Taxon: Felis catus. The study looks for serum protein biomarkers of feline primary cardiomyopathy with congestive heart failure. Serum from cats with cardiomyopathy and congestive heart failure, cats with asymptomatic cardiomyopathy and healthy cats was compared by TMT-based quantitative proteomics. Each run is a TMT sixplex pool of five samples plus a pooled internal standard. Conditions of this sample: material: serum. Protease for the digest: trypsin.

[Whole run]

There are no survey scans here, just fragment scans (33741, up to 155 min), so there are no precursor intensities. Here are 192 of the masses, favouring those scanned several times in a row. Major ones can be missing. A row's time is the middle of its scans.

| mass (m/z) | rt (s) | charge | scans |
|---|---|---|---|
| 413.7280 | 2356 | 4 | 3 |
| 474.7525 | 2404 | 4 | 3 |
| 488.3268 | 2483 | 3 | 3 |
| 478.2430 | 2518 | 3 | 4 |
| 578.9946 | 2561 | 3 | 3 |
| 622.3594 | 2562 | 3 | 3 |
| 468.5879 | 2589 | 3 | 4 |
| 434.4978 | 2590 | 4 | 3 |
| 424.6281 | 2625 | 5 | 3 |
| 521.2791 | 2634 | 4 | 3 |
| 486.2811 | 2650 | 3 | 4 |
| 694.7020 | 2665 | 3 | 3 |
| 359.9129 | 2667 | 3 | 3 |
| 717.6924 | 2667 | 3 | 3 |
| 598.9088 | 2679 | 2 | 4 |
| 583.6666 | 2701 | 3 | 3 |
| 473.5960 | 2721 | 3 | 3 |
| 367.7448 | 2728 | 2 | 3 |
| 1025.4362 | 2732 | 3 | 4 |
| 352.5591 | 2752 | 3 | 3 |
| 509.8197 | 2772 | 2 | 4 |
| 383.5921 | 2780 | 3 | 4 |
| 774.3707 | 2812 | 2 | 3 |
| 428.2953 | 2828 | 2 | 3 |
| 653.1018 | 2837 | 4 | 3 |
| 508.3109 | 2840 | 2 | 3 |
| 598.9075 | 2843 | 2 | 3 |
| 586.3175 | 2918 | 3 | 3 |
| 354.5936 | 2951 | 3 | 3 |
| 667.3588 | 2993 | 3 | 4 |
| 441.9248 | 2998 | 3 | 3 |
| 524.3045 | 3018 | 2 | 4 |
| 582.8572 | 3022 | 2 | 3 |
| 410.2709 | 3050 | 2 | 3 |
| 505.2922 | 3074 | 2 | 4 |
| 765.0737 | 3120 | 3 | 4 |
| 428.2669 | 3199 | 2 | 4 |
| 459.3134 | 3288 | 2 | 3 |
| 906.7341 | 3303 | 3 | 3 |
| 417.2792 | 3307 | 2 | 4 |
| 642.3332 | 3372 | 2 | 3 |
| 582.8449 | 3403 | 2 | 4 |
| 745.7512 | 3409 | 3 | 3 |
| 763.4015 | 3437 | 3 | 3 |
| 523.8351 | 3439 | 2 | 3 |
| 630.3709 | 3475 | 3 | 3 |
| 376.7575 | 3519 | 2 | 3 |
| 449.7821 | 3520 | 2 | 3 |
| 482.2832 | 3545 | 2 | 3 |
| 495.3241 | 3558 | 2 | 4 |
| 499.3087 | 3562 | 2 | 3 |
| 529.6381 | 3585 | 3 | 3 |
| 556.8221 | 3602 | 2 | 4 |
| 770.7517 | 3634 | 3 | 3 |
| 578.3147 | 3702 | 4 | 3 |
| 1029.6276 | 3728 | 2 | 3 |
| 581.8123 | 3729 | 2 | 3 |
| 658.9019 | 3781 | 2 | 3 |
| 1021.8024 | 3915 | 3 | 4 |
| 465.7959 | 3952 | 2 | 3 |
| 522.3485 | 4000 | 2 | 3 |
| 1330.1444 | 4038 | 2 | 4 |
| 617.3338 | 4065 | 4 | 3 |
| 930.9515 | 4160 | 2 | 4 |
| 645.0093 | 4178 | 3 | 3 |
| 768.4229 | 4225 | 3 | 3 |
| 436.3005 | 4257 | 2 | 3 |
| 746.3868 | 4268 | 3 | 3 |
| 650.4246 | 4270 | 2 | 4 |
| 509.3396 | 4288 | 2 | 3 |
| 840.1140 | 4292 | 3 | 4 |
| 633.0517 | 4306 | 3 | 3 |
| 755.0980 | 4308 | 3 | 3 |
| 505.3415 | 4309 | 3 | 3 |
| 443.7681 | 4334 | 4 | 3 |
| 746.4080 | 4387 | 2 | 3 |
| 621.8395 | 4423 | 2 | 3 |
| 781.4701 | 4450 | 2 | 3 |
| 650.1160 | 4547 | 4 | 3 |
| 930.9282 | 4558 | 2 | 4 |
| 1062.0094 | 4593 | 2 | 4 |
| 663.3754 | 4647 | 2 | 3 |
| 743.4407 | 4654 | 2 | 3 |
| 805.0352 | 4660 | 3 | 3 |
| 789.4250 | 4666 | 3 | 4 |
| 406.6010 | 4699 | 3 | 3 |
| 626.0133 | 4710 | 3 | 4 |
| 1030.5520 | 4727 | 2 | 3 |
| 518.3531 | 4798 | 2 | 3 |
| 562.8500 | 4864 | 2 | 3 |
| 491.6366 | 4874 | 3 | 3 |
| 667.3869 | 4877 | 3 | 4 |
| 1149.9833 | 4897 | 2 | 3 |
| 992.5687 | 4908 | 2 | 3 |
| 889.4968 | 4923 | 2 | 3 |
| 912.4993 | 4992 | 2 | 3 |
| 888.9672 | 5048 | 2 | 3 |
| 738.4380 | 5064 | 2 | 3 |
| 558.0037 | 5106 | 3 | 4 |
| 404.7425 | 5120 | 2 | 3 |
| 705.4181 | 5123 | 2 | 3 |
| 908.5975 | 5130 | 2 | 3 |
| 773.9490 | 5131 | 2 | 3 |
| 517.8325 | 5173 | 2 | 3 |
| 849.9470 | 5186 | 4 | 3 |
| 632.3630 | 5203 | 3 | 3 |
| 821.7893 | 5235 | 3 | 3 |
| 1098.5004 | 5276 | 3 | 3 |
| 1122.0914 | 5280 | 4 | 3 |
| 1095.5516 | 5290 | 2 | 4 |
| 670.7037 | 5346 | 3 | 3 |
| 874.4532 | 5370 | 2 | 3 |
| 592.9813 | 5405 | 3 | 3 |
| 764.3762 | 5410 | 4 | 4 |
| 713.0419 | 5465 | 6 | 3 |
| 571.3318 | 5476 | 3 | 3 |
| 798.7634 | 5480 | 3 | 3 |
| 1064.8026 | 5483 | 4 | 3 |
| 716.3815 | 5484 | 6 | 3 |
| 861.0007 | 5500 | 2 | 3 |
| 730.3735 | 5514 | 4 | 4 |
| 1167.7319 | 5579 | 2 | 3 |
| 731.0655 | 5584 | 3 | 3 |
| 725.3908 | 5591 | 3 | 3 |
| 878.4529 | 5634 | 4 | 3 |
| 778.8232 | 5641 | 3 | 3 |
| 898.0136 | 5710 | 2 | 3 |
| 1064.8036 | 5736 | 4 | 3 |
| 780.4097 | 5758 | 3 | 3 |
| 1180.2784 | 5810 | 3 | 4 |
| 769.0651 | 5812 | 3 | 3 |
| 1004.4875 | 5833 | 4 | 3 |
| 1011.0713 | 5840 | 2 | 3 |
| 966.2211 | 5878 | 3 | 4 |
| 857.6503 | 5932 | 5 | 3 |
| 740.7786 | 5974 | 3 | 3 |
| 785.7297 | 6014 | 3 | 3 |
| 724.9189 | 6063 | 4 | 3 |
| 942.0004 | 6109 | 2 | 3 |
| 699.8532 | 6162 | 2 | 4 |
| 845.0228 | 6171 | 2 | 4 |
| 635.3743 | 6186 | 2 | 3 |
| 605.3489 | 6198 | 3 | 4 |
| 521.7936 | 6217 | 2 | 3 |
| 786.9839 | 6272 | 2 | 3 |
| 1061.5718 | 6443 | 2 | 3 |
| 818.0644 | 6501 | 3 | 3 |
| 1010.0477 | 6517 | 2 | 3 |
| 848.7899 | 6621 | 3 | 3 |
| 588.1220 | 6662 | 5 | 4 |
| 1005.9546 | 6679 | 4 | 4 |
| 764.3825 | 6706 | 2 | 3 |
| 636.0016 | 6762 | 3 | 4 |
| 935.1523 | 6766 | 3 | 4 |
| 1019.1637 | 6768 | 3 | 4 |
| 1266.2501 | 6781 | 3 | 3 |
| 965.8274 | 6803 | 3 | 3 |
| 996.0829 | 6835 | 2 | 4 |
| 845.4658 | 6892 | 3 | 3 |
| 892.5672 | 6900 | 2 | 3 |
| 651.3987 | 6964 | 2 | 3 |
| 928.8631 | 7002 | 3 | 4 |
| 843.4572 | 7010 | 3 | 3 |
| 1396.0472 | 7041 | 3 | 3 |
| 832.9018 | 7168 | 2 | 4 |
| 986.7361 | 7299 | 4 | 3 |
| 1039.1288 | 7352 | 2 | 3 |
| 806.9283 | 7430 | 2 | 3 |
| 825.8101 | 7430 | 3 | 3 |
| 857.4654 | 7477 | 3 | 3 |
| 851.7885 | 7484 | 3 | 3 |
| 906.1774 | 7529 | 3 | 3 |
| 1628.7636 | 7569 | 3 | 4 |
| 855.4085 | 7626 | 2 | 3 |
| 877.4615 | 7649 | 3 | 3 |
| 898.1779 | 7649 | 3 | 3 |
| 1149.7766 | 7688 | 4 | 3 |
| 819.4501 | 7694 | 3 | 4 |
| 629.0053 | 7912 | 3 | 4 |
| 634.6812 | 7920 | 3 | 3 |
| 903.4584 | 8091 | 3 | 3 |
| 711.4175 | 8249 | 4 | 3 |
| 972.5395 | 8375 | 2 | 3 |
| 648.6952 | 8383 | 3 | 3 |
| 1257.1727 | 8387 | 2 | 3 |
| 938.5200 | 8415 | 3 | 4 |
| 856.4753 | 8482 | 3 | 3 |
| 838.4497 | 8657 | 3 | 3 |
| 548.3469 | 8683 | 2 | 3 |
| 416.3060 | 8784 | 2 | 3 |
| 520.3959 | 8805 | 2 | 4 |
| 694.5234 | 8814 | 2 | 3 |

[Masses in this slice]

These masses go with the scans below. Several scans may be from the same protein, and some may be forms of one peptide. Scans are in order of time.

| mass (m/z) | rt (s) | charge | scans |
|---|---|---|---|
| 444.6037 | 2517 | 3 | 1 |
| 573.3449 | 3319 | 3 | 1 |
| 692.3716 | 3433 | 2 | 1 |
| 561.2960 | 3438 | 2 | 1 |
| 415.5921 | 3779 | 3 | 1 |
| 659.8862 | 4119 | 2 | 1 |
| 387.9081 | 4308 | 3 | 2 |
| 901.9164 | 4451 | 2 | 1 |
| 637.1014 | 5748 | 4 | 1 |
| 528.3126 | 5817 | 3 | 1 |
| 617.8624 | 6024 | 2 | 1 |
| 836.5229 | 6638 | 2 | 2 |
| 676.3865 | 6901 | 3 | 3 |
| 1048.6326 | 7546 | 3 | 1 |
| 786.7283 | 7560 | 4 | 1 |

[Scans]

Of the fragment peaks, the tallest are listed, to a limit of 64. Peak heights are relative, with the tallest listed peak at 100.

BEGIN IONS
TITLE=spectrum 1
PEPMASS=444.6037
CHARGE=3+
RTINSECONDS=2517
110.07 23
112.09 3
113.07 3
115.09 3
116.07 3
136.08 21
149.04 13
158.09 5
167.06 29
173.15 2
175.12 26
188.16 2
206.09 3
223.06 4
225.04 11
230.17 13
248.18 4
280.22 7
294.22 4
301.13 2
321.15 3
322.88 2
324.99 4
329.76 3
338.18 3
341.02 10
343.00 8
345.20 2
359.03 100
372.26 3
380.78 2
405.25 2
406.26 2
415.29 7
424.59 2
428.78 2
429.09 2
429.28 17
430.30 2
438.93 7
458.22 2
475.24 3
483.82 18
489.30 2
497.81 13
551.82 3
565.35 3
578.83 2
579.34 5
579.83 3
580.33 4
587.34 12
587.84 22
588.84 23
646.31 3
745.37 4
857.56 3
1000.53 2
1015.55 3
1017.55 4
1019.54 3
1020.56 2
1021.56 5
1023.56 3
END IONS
Best candidate: [TMT6plex]-K[TMT6plex]VGNHYR (99%)
Interpreted peaks: 110.07 H immonium, 112.09 R-NH3 immonium, 136.08 Y immonium, 158.09 y1-NH3, 175.12 y1, 230.17 intact tag, 294.22 b1++, 321.15 y2-NH3, 338.18 y2, 372.26 b3++, 429.28 b4++, 438.93 precursor-NH3+++, 458.22 y3-NH3, 475.24 y3, 489.30 b5-NH3++, 497.81 b5++, 646.31 y5, 745.37 y6, 857.56 b4

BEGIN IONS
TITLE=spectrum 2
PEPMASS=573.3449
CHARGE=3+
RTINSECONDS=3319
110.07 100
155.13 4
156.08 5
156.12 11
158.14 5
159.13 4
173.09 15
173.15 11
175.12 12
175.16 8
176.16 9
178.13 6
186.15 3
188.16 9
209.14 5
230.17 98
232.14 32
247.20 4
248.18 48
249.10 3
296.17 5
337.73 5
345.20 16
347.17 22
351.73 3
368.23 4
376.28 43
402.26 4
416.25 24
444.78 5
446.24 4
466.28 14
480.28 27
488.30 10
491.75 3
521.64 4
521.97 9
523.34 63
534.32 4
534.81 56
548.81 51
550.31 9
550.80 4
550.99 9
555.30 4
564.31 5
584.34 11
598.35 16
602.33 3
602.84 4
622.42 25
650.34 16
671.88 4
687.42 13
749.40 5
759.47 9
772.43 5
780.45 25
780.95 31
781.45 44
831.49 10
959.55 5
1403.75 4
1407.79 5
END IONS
Best candidate: [TMT6plex]-DK[TMT6plex]EQHVFK[TMT6plex] (99%)
Interpreted peaks: 110.07 H immonium, 230.17 intact tag, 345.20 b1, 351.73 b2++, 376.28 y1, 416.25 b3++, 480.28 b4++, 523.34 y2, 548.81 b5++, 598.35 b6++, 622.42 y3, 671.88 b7++, 687.42 y7++, 759.47 y4, 831.49 b3, 959.55 b4

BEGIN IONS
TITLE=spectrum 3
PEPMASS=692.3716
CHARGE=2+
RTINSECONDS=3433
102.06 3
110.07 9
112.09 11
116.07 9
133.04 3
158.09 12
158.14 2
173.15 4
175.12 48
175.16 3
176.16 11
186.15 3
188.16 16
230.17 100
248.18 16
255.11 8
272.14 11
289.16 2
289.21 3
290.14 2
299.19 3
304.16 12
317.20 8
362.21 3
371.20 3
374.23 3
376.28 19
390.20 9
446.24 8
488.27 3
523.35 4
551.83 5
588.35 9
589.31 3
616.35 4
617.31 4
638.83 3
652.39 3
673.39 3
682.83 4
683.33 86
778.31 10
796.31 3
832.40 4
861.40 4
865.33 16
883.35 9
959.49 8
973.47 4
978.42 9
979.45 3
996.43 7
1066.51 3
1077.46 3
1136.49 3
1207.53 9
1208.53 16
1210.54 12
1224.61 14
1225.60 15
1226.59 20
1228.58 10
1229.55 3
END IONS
Best candidate: [TMT6plex]-SGNENEFK[TMT6plex] selected as M+1 (85%); else another sequence or form (15%)
Interpreted peaks: 102.06 E immonium, 230.17 intact tag, 289.21 a1, 317.20 b1, 374.23 b2, 376.28 y1, 488.27 b3, 523.35 y2, 589.31 a4, 617.31 b4, 652.39 y3

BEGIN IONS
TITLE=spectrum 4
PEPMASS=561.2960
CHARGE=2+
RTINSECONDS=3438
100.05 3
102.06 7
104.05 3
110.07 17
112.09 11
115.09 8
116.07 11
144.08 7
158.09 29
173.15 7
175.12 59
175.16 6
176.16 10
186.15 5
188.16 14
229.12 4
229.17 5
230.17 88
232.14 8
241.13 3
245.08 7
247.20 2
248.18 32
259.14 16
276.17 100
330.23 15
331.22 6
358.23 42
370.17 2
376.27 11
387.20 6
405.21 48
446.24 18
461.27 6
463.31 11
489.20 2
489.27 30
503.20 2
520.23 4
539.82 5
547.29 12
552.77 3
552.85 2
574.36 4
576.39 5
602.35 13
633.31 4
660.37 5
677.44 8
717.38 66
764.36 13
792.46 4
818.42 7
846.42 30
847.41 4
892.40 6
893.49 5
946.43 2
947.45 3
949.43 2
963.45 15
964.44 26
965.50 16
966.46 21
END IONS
Best candidate: [TMT6plex]-QMLDETR (99%)
Interpreted peaks: 102.06 E immonium, 104.05 M immonium, 112.09 R-NH3 immonium, 158.09 y1-NH3, 175.12 y1, 229.12 internal LD, 230.17 intact tag, 245.08 internal DE, 259.14 y2-NH3, 276.17 y2, 330.23 a1, 358.23 b1, 387.20 y3-H2O, 405.21 y3, 461.27 a2, 489.20 internal MLDE, 489.27 b2, 520.23 y4, 574.36 a3, 602.35 b3, 633.31 y5, 717.38 b4, 764.36 y6, 846.42 b5

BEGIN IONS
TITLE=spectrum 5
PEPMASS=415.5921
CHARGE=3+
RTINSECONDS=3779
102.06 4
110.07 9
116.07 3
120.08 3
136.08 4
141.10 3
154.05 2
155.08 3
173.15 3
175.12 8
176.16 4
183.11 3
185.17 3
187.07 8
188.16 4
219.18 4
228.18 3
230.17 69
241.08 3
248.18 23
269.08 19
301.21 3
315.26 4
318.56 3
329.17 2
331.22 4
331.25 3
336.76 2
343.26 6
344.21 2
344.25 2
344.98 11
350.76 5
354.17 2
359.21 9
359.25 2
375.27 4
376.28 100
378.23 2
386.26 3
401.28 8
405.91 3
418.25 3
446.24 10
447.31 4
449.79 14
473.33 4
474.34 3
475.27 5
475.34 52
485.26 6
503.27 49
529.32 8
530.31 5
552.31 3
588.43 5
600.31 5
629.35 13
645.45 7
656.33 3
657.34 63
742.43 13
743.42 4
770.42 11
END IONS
Best candidate: [TMT6plex]-ESGPGLVK[TMT6plex] (99%)
Interpreted peaks: 102.06 E immonium, 155.08 internal GP, 230.17 intact tag, 331.22 a1, 359.21 b1, 359.25 y1-NH3, 376.28 y1, 418.25 a2, 446.24 b2, 475.27 a3, 475.34 y2, 485.26 b3-H2O, 503.27 b3, 588.43 y3, 600.31 b4, 629.35 a5, 645.45 y4, 657.34 b5, 742.43 a6, 770.42 b6

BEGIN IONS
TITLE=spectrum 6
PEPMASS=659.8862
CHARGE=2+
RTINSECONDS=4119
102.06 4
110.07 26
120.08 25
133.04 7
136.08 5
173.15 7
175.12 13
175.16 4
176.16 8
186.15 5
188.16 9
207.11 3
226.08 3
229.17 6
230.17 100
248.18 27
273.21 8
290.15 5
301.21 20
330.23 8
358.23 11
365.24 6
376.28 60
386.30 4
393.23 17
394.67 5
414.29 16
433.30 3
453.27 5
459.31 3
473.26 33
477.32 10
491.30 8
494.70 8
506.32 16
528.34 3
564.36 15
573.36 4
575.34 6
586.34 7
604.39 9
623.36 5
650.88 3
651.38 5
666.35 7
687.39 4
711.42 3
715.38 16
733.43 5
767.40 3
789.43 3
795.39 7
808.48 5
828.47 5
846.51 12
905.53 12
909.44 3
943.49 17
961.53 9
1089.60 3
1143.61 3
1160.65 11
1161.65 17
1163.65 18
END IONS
Best candidate: [TMT6plex]-QDLEIDK[TMT6plex] (99%)
Interpreted peaks: 102.06 E immonium, 230.17 intact tag, 330.23 a1, 358.23 b1, 376.28 y1, 473.26 b2, 491.30 y2, 586.34 b3, 604.39 y3, 650.88 precursor-H2O++, 651.38 precursor-NH3++, 687.39 a4, 715.38 b4, 733.43 y4, 828.47 b5, 846.51 y5, 943.49 b6

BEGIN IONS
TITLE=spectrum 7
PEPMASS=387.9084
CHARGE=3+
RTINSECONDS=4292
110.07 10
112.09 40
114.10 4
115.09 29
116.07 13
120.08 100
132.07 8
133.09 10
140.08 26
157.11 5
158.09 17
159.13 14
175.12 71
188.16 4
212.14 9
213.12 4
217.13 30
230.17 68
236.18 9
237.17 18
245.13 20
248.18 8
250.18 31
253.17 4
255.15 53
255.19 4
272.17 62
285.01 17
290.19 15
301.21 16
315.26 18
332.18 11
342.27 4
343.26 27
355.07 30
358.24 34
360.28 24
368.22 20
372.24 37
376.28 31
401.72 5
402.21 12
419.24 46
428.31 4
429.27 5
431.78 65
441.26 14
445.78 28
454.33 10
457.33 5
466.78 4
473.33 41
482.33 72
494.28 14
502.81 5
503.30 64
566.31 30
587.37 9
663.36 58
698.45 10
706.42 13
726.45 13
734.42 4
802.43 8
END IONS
Best candidate: [TMT6plex]-IRPFFPR (99%)
Interpreted peaks: 112.09 R-NH3 immonium, 120.08 F immonium, 157.11 y1-H2O, 158.09 y1-NH3, 175.12 y1, 217.13 internal PF-CO, 230.17 intact tag, 245.13 internal PF, 250.18 b2++, 255.15 y2-NH3, 272.17 y2, 290.19 b3-NH3++, 315.26 a1, 332.18 y5++, 343.26 b1, 372.24 b4++, 401.72 y6-NH3++, 402.21 y3-NH3, 419.24 y3, 445.78 b5++, 482.33 b2-NH3, 566.31 y4, 663.36 y5, 726.45 b4-NH3, 802.43 y6-NH3

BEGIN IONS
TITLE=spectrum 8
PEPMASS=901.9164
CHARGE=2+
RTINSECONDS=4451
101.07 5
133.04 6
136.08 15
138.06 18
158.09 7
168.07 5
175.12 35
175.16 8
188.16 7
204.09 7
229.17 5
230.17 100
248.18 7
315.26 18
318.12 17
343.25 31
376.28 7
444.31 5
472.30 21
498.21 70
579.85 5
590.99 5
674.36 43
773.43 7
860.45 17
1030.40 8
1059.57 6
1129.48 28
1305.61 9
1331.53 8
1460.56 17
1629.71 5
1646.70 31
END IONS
Best candidate: [TMT6plex]-LESDVSAQMDYC[Carbamidomethyl]R (99%)
Interpreted peaks: 101.07 Q immonium, 133.04 C(cam) immonium, 136.08 Y immonium, 158.09 y1-NH3, 175.12 y1, 230.17 intact tag, 315.26 a1, 318.12 y2-NH3, 343.25 b1, 444.31 a2, 472.30 b2, 498.21 y3, 674.36 b4, 773.43 b5, 860.45 b6, 1030.40 y8, 1059.57 b8, 1129.48 y9, 1305.61 b10, 1331.53 y11, 1460.56 y12

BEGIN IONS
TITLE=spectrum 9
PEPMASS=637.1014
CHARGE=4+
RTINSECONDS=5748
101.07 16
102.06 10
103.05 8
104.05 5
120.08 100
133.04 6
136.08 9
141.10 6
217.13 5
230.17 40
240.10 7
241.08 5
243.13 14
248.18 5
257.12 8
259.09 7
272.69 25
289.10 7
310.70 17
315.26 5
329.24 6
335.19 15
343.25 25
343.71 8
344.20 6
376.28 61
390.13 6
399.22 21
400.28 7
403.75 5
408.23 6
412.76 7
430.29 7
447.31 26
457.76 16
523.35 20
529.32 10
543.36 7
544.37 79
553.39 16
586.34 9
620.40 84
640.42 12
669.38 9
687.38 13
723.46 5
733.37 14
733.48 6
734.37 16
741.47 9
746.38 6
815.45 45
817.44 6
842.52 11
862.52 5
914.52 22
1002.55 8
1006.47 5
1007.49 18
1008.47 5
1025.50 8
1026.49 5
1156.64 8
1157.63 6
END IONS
Best candidate: [TMT6plex]-LPLSTTC[Carbamidomethyl]QQQMEELLPAK[TMT6plex] (99%)
Interpreted peaks: 101.07 Q immonium, 102.06 E immonium, 104.05 M immonium, 133.04 C(cam) immonium, 230.17 intact tag, 272.69 y3++, 315.26 a1, 343.25 b1, 376.28 y1, 390.13 internal MEE, 399.22 internal PLST, 430.29 y2-NH3, 447.31 y2, 544.37 y3, 553.39 b3, 640.42 b4, 723.46 b5-H2O, 741.47 b5, 842.52 b6, 1002.55 b7

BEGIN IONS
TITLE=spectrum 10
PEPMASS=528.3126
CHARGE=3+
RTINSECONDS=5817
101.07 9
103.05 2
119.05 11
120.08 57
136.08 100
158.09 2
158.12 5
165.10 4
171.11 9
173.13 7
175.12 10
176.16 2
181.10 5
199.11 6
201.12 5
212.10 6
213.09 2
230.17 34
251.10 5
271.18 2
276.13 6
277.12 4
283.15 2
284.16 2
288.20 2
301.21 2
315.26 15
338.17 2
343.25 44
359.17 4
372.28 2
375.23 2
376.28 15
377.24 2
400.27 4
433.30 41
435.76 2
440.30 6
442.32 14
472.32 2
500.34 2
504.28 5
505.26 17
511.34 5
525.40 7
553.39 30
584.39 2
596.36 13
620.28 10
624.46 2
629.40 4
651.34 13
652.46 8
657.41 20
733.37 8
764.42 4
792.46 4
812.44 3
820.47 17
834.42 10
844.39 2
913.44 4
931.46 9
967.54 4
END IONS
Best candidate: [TMT6plex]-LPLVPTLDGC[Carbamidomethyl]LR (99%)
Interpreted peaks: 158.09 y1-NH3, 175.12 y1, 230.17 intact tag, 271.18 y2-NH3, 288.20 y2, 315.26 a1, 343.25 b1, 440.30 b2, 505.26 y4, 525.40 a3, 553.39 b3, 620.28 y5, 624.46 a4, 652.46 b4, 733.37 y6, 834.42 y7, 931.46 y8

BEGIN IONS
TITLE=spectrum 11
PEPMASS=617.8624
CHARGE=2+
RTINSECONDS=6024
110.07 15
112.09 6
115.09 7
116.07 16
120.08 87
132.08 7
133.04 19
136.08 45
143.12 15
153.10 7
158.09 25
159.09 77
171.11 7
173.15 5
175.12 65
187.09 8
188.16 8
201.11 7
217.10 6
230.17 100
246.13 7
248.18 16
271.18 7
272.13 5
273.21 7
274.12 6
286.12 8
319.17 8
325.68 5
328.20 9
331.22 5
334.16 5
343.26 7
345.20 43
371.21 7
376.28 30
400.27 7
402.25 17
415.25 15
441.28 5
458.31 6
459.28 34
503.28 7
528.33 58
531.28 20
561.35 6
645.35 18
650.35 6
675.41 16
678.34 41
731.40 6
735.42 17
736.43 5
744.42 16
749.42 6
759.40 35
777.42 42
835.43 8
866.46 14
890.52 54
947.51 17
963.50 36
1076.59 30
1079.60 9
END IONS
Best candidate: [TMT6plex]-DWFVLGLR (95%)
Interpreted peaks: 112.09 R-NH3 immonium, 120.08 F immonium, 143.12 internal LG-CO, 158.09 y1-NH3, 159.09 W immonium, 171.11 internal LG, 175.12 y1, 230.17 intact tag, 271.18 y2-NH3, 328.20 y3-NH3, 345.20 b1, 441.28 y4-NH3, 458.31 y4, 503.28 a2, 531.28 b2, 650.35 a3, 678.34 b3, 749.42 a4, 759.40 b4-H2O, 777.42 b4, 890.52 y7, 947.51 b6

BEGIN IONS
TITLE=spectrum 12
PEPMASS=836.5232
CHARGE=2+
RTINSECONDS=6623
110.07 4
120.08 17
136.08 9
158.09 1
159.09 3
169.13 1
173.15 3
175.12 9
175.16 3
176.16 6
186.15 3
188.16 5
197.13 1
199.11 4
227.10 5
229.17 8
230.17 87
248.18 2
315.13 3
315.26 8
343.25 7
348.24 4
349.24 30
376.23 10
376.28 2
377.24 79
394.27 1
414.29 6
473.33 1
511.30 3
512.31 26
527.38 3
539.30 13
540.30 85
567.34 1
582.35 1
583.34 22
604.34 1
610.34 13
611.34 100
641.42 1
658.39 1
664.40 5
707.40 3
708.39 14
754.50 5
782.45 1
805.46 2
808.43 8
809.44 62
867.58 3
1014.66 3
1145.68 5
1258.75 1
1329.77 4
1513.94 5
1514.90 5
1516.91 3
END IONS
Best candidate: [TMT6plex]-IALGGLLFPVSSLR (90%)
Interpreted peaks: 120.08 F immonium, 158.09 y1-NH3, 175.12 y1, 230.17 intact tag, 315.26 a1, 343.25 b1, 414.29 b2, 527.38 b3, 641.42 b5, 658.39 y6, 754.50 b6, 805.46 y7, 867.58 b7, 1014.66 b8, 1145.68 y11, 1258.75 y12, 1329.77 y13

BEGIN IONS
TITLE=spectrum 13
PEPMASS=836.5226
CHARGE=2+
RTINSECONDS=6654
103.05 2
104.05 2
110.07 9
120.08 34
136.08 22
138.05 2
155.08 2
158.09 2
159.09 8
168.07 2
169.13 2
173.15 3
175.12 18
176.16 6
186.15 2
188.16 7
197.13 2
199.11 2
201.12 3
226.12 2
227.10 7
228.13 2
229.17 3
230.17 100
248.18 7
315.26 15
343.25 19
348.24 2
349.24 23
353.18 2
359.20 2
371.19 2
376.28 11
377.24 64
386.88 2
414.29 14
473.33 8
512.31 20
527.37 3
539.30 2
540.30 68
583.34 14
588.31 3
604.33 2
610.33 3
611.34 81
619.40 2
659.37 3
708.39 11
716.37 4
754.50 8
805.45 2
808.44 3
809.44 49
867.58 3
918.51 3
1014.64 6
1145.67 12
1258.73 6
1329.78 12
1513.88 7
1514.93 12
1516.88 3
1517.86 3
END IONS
The same precursor as scan 12. Recurring here: that scan's b6, b7, b8, y1, y7, y11, y12 and y13.
Best candidate: [TMT6plex]-IALGGLLFPVSSLR (99%)
Interpreted peaks: 120.08 F immonium, 158.09 y1-NH3, 175.12 y1, 228.13 internal LGG, 230.17 intact tag, 315.26 a1, 343.25 b1, 371.19 internal PVSS, 414.29 b2, 527.37 b3, 754.50 b6, 805.45 y7, 867.58 b7, 1014.64 b8, 1145.67 y11, 1258.73 y12, 1329.78 y13

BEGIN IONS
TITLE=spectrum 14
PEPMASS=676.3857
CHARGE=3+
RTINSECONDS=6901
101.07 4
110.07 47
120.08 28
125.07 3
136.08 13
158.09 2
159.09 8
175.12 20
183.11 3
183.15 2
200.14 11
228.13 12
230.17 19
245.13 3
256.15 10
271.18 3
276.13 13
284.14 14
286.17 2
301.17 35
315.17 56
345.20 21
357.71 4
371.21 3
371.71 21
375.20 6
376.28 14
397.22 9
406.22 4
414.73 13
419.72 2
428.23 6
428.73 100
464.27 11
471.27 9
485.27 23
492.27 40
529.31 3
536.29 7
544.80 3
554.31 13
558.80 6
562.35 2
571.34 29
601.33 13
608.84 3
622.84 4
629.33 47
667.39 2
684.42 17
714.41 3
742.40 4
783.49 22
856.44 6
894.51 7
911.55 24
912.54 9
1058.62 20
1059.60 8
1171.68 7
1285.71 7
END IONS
Best candidate: [TMT6plex]-DFHINLFQVLPWLR (99%)
Interpreted peaks: 101.07 Q immonium, 110.07 H immonium, 120.08 F immonium, 158.09 y1-NH3, 159.09 W immonium, 175.12 y1, 200.14 internal IN-CO, 228.13 internal IN, 230.17 intact tag, 256.15 internal PW-CO, 271.18 y2-NH3, 276.13 internal FQ, 284.14 internal PW, 286.17 y4++, 315.17 b3++, 345.20 b1, 371.71 b4++, 375.20 internal NLF, 397.22 internal LPW, 419.72 b5-H2O++, 428.73 b5++, 464.27 a2, 485.27 b6++, 492.27 b2, 554.31 y4-NH3, 558.80 b7++, 571.34 y4, 601.33 a3, 622.84 b8++, 629.33 b3, 667.39 y5-NH3, 684.42 y5, 714.41 a4, 742.40 b4, 783.49 y6, 856.44 b5, 894.51 y7-NH3, 911.55 y7, 1058.62 y8

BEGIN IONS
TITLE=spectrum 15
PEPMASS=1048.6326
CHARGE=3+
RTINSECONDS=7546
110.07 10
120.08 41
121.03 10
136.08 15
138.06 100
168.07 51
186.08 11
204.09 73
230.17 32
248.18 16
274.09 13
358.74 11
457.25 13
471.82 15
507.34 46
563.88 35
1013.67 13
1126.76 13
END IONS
Best candidate: [TMT6plex]-K[TMT6plex]EILALPLLDPASLLNLWVQPQGR selected as M+1 (60%); else another sequence or form (40%)
Interpreted peaks: 230.17 intact tag, 358.74 b2++, 457.25 y4, 471.82 b4++, 507.34 b5++, 563.88 b6++, 1013.67 b5, 1126.76 b6

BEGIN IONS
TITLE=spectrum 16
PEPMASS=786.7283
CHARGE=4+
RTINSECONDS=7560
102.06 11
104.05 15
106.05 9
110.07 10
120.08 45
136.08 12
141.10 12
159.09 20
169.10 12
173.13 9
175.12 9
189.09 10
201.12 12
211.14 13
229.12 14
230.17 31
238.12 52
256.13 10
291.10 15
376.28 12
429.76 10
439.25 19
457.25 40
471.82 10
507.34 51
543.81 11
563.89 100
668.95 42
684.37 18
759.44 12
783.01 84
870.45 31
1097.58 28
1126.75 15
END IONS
Best candidate: [TMT6plex]-K[TMT6plex]EILALPLLDPASLLNLWVQPQGR selected as M+1 (90%)
Interpreted peaks: 102.06 E immonium, 141.10 internal PA-CO, 159.09 W immonium, 169.10 internal PA, 173.13 internal SL-CO, 175.12 y1, 201.12 internal SL, 211.14 internal LP, 229.12 internal LD, 230.17 intact tag, 238.12 internal PAS-H2O, 256.13 internal PAS, 439.25 internal PLLD, 457.25 y4, 471.82 b4++, 507.34 b5++, 563.89 b6++, 668.95 b8++, 684.37 y6, 783.01 b10++, 870.45 y7, 1097.58 y9, 1126.75 b6

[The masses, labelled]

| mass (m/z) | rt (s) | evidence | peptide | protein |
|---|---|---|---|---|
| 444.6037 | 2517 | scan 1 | [TMT6plex]-K[TMT6plex]VGNHYR | CFB |
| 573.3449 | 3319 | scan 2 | [TMT6plex]-DK[TMT6plex]EQHVFK[TMT6plex] | CFB |
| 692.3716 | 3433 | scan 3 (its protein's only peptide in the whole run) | [TMT6plex]-SGNENEFK[TMT6plex] selected as M+1 | AMY2B (rests on one peptide) |
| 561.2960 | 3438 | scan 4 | [TMT6plex]-QMLDETR | CFB |
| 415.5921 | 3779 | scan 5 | [TMT6plex]-ESGPGLVK[TMT6plex] | IgH variable region (A0A291NGZ3) |
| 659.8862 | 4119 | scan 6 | [TMT6plex]-QDLEIDK[TMT6plex] | CFB |
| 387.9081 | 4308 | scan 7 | [TMT6plex]-IRPFFPR | FGB |
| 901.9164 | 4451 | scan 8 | [TMT6plex]-LESDVSAQMDYC[Carbamidomethyl]R | FGB |
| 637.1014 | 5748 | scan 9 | [TMT6plex]-LPLSTTC[Carbamidomethyl]QQQMEELLPAK[TMT6plex] | CFB |
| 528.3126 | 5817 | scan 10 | [TMT6plex]-LPLVPTLDGC[Carbamidomethyl]LR | SHBG |
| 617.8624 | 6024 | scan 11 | [TMT6plex]-DWFVLGLR | SHBG |
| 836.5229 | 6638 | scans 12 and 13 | [TMT6plex]-IALGGLLFPVSSLR | SHBG |
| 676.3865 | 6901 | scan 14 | [TMT6plex]-DFHINLFQVLPWLR | CFB |
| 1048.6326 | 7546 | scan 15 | [TMT6plex]-K[TMT6plex]EILALPLLDPASLLNLWVQPQGR selected as M+1 (uncertain) | SHBG, if the peptide is right |
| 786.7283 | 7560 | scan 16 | [TMT6plex]-K[TMT6plex]EILALPLLDPASLLNLWVQPQGR selected as M+1 | SHBG |

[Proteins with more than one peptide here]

- Scans 1, 2, 4, 6, 9 and 14: 6 peptides of Complement factor B (CFB, A0ABI7YSR0). These scans cover residues 176-182, 447-454, 467-473, 546-552, 609-626 and 743-756 of its 767 residues.
- Scans 7 and 8: 2 peptides of Fibrinogen beta chain (FGB, A0ABI7Z0Z5). These scans cover residues 252-264 and 524-530 of its 531 residues.
- Scans 10, 11, 12, 13 and 16: 4 peptides of Sex hormone-binding globulin (SHBG, A0ABI8A7Z9). These scans cover residues 85-92, 161-186 and 315-338 of its 394 residues. Scan 15 may belong here too.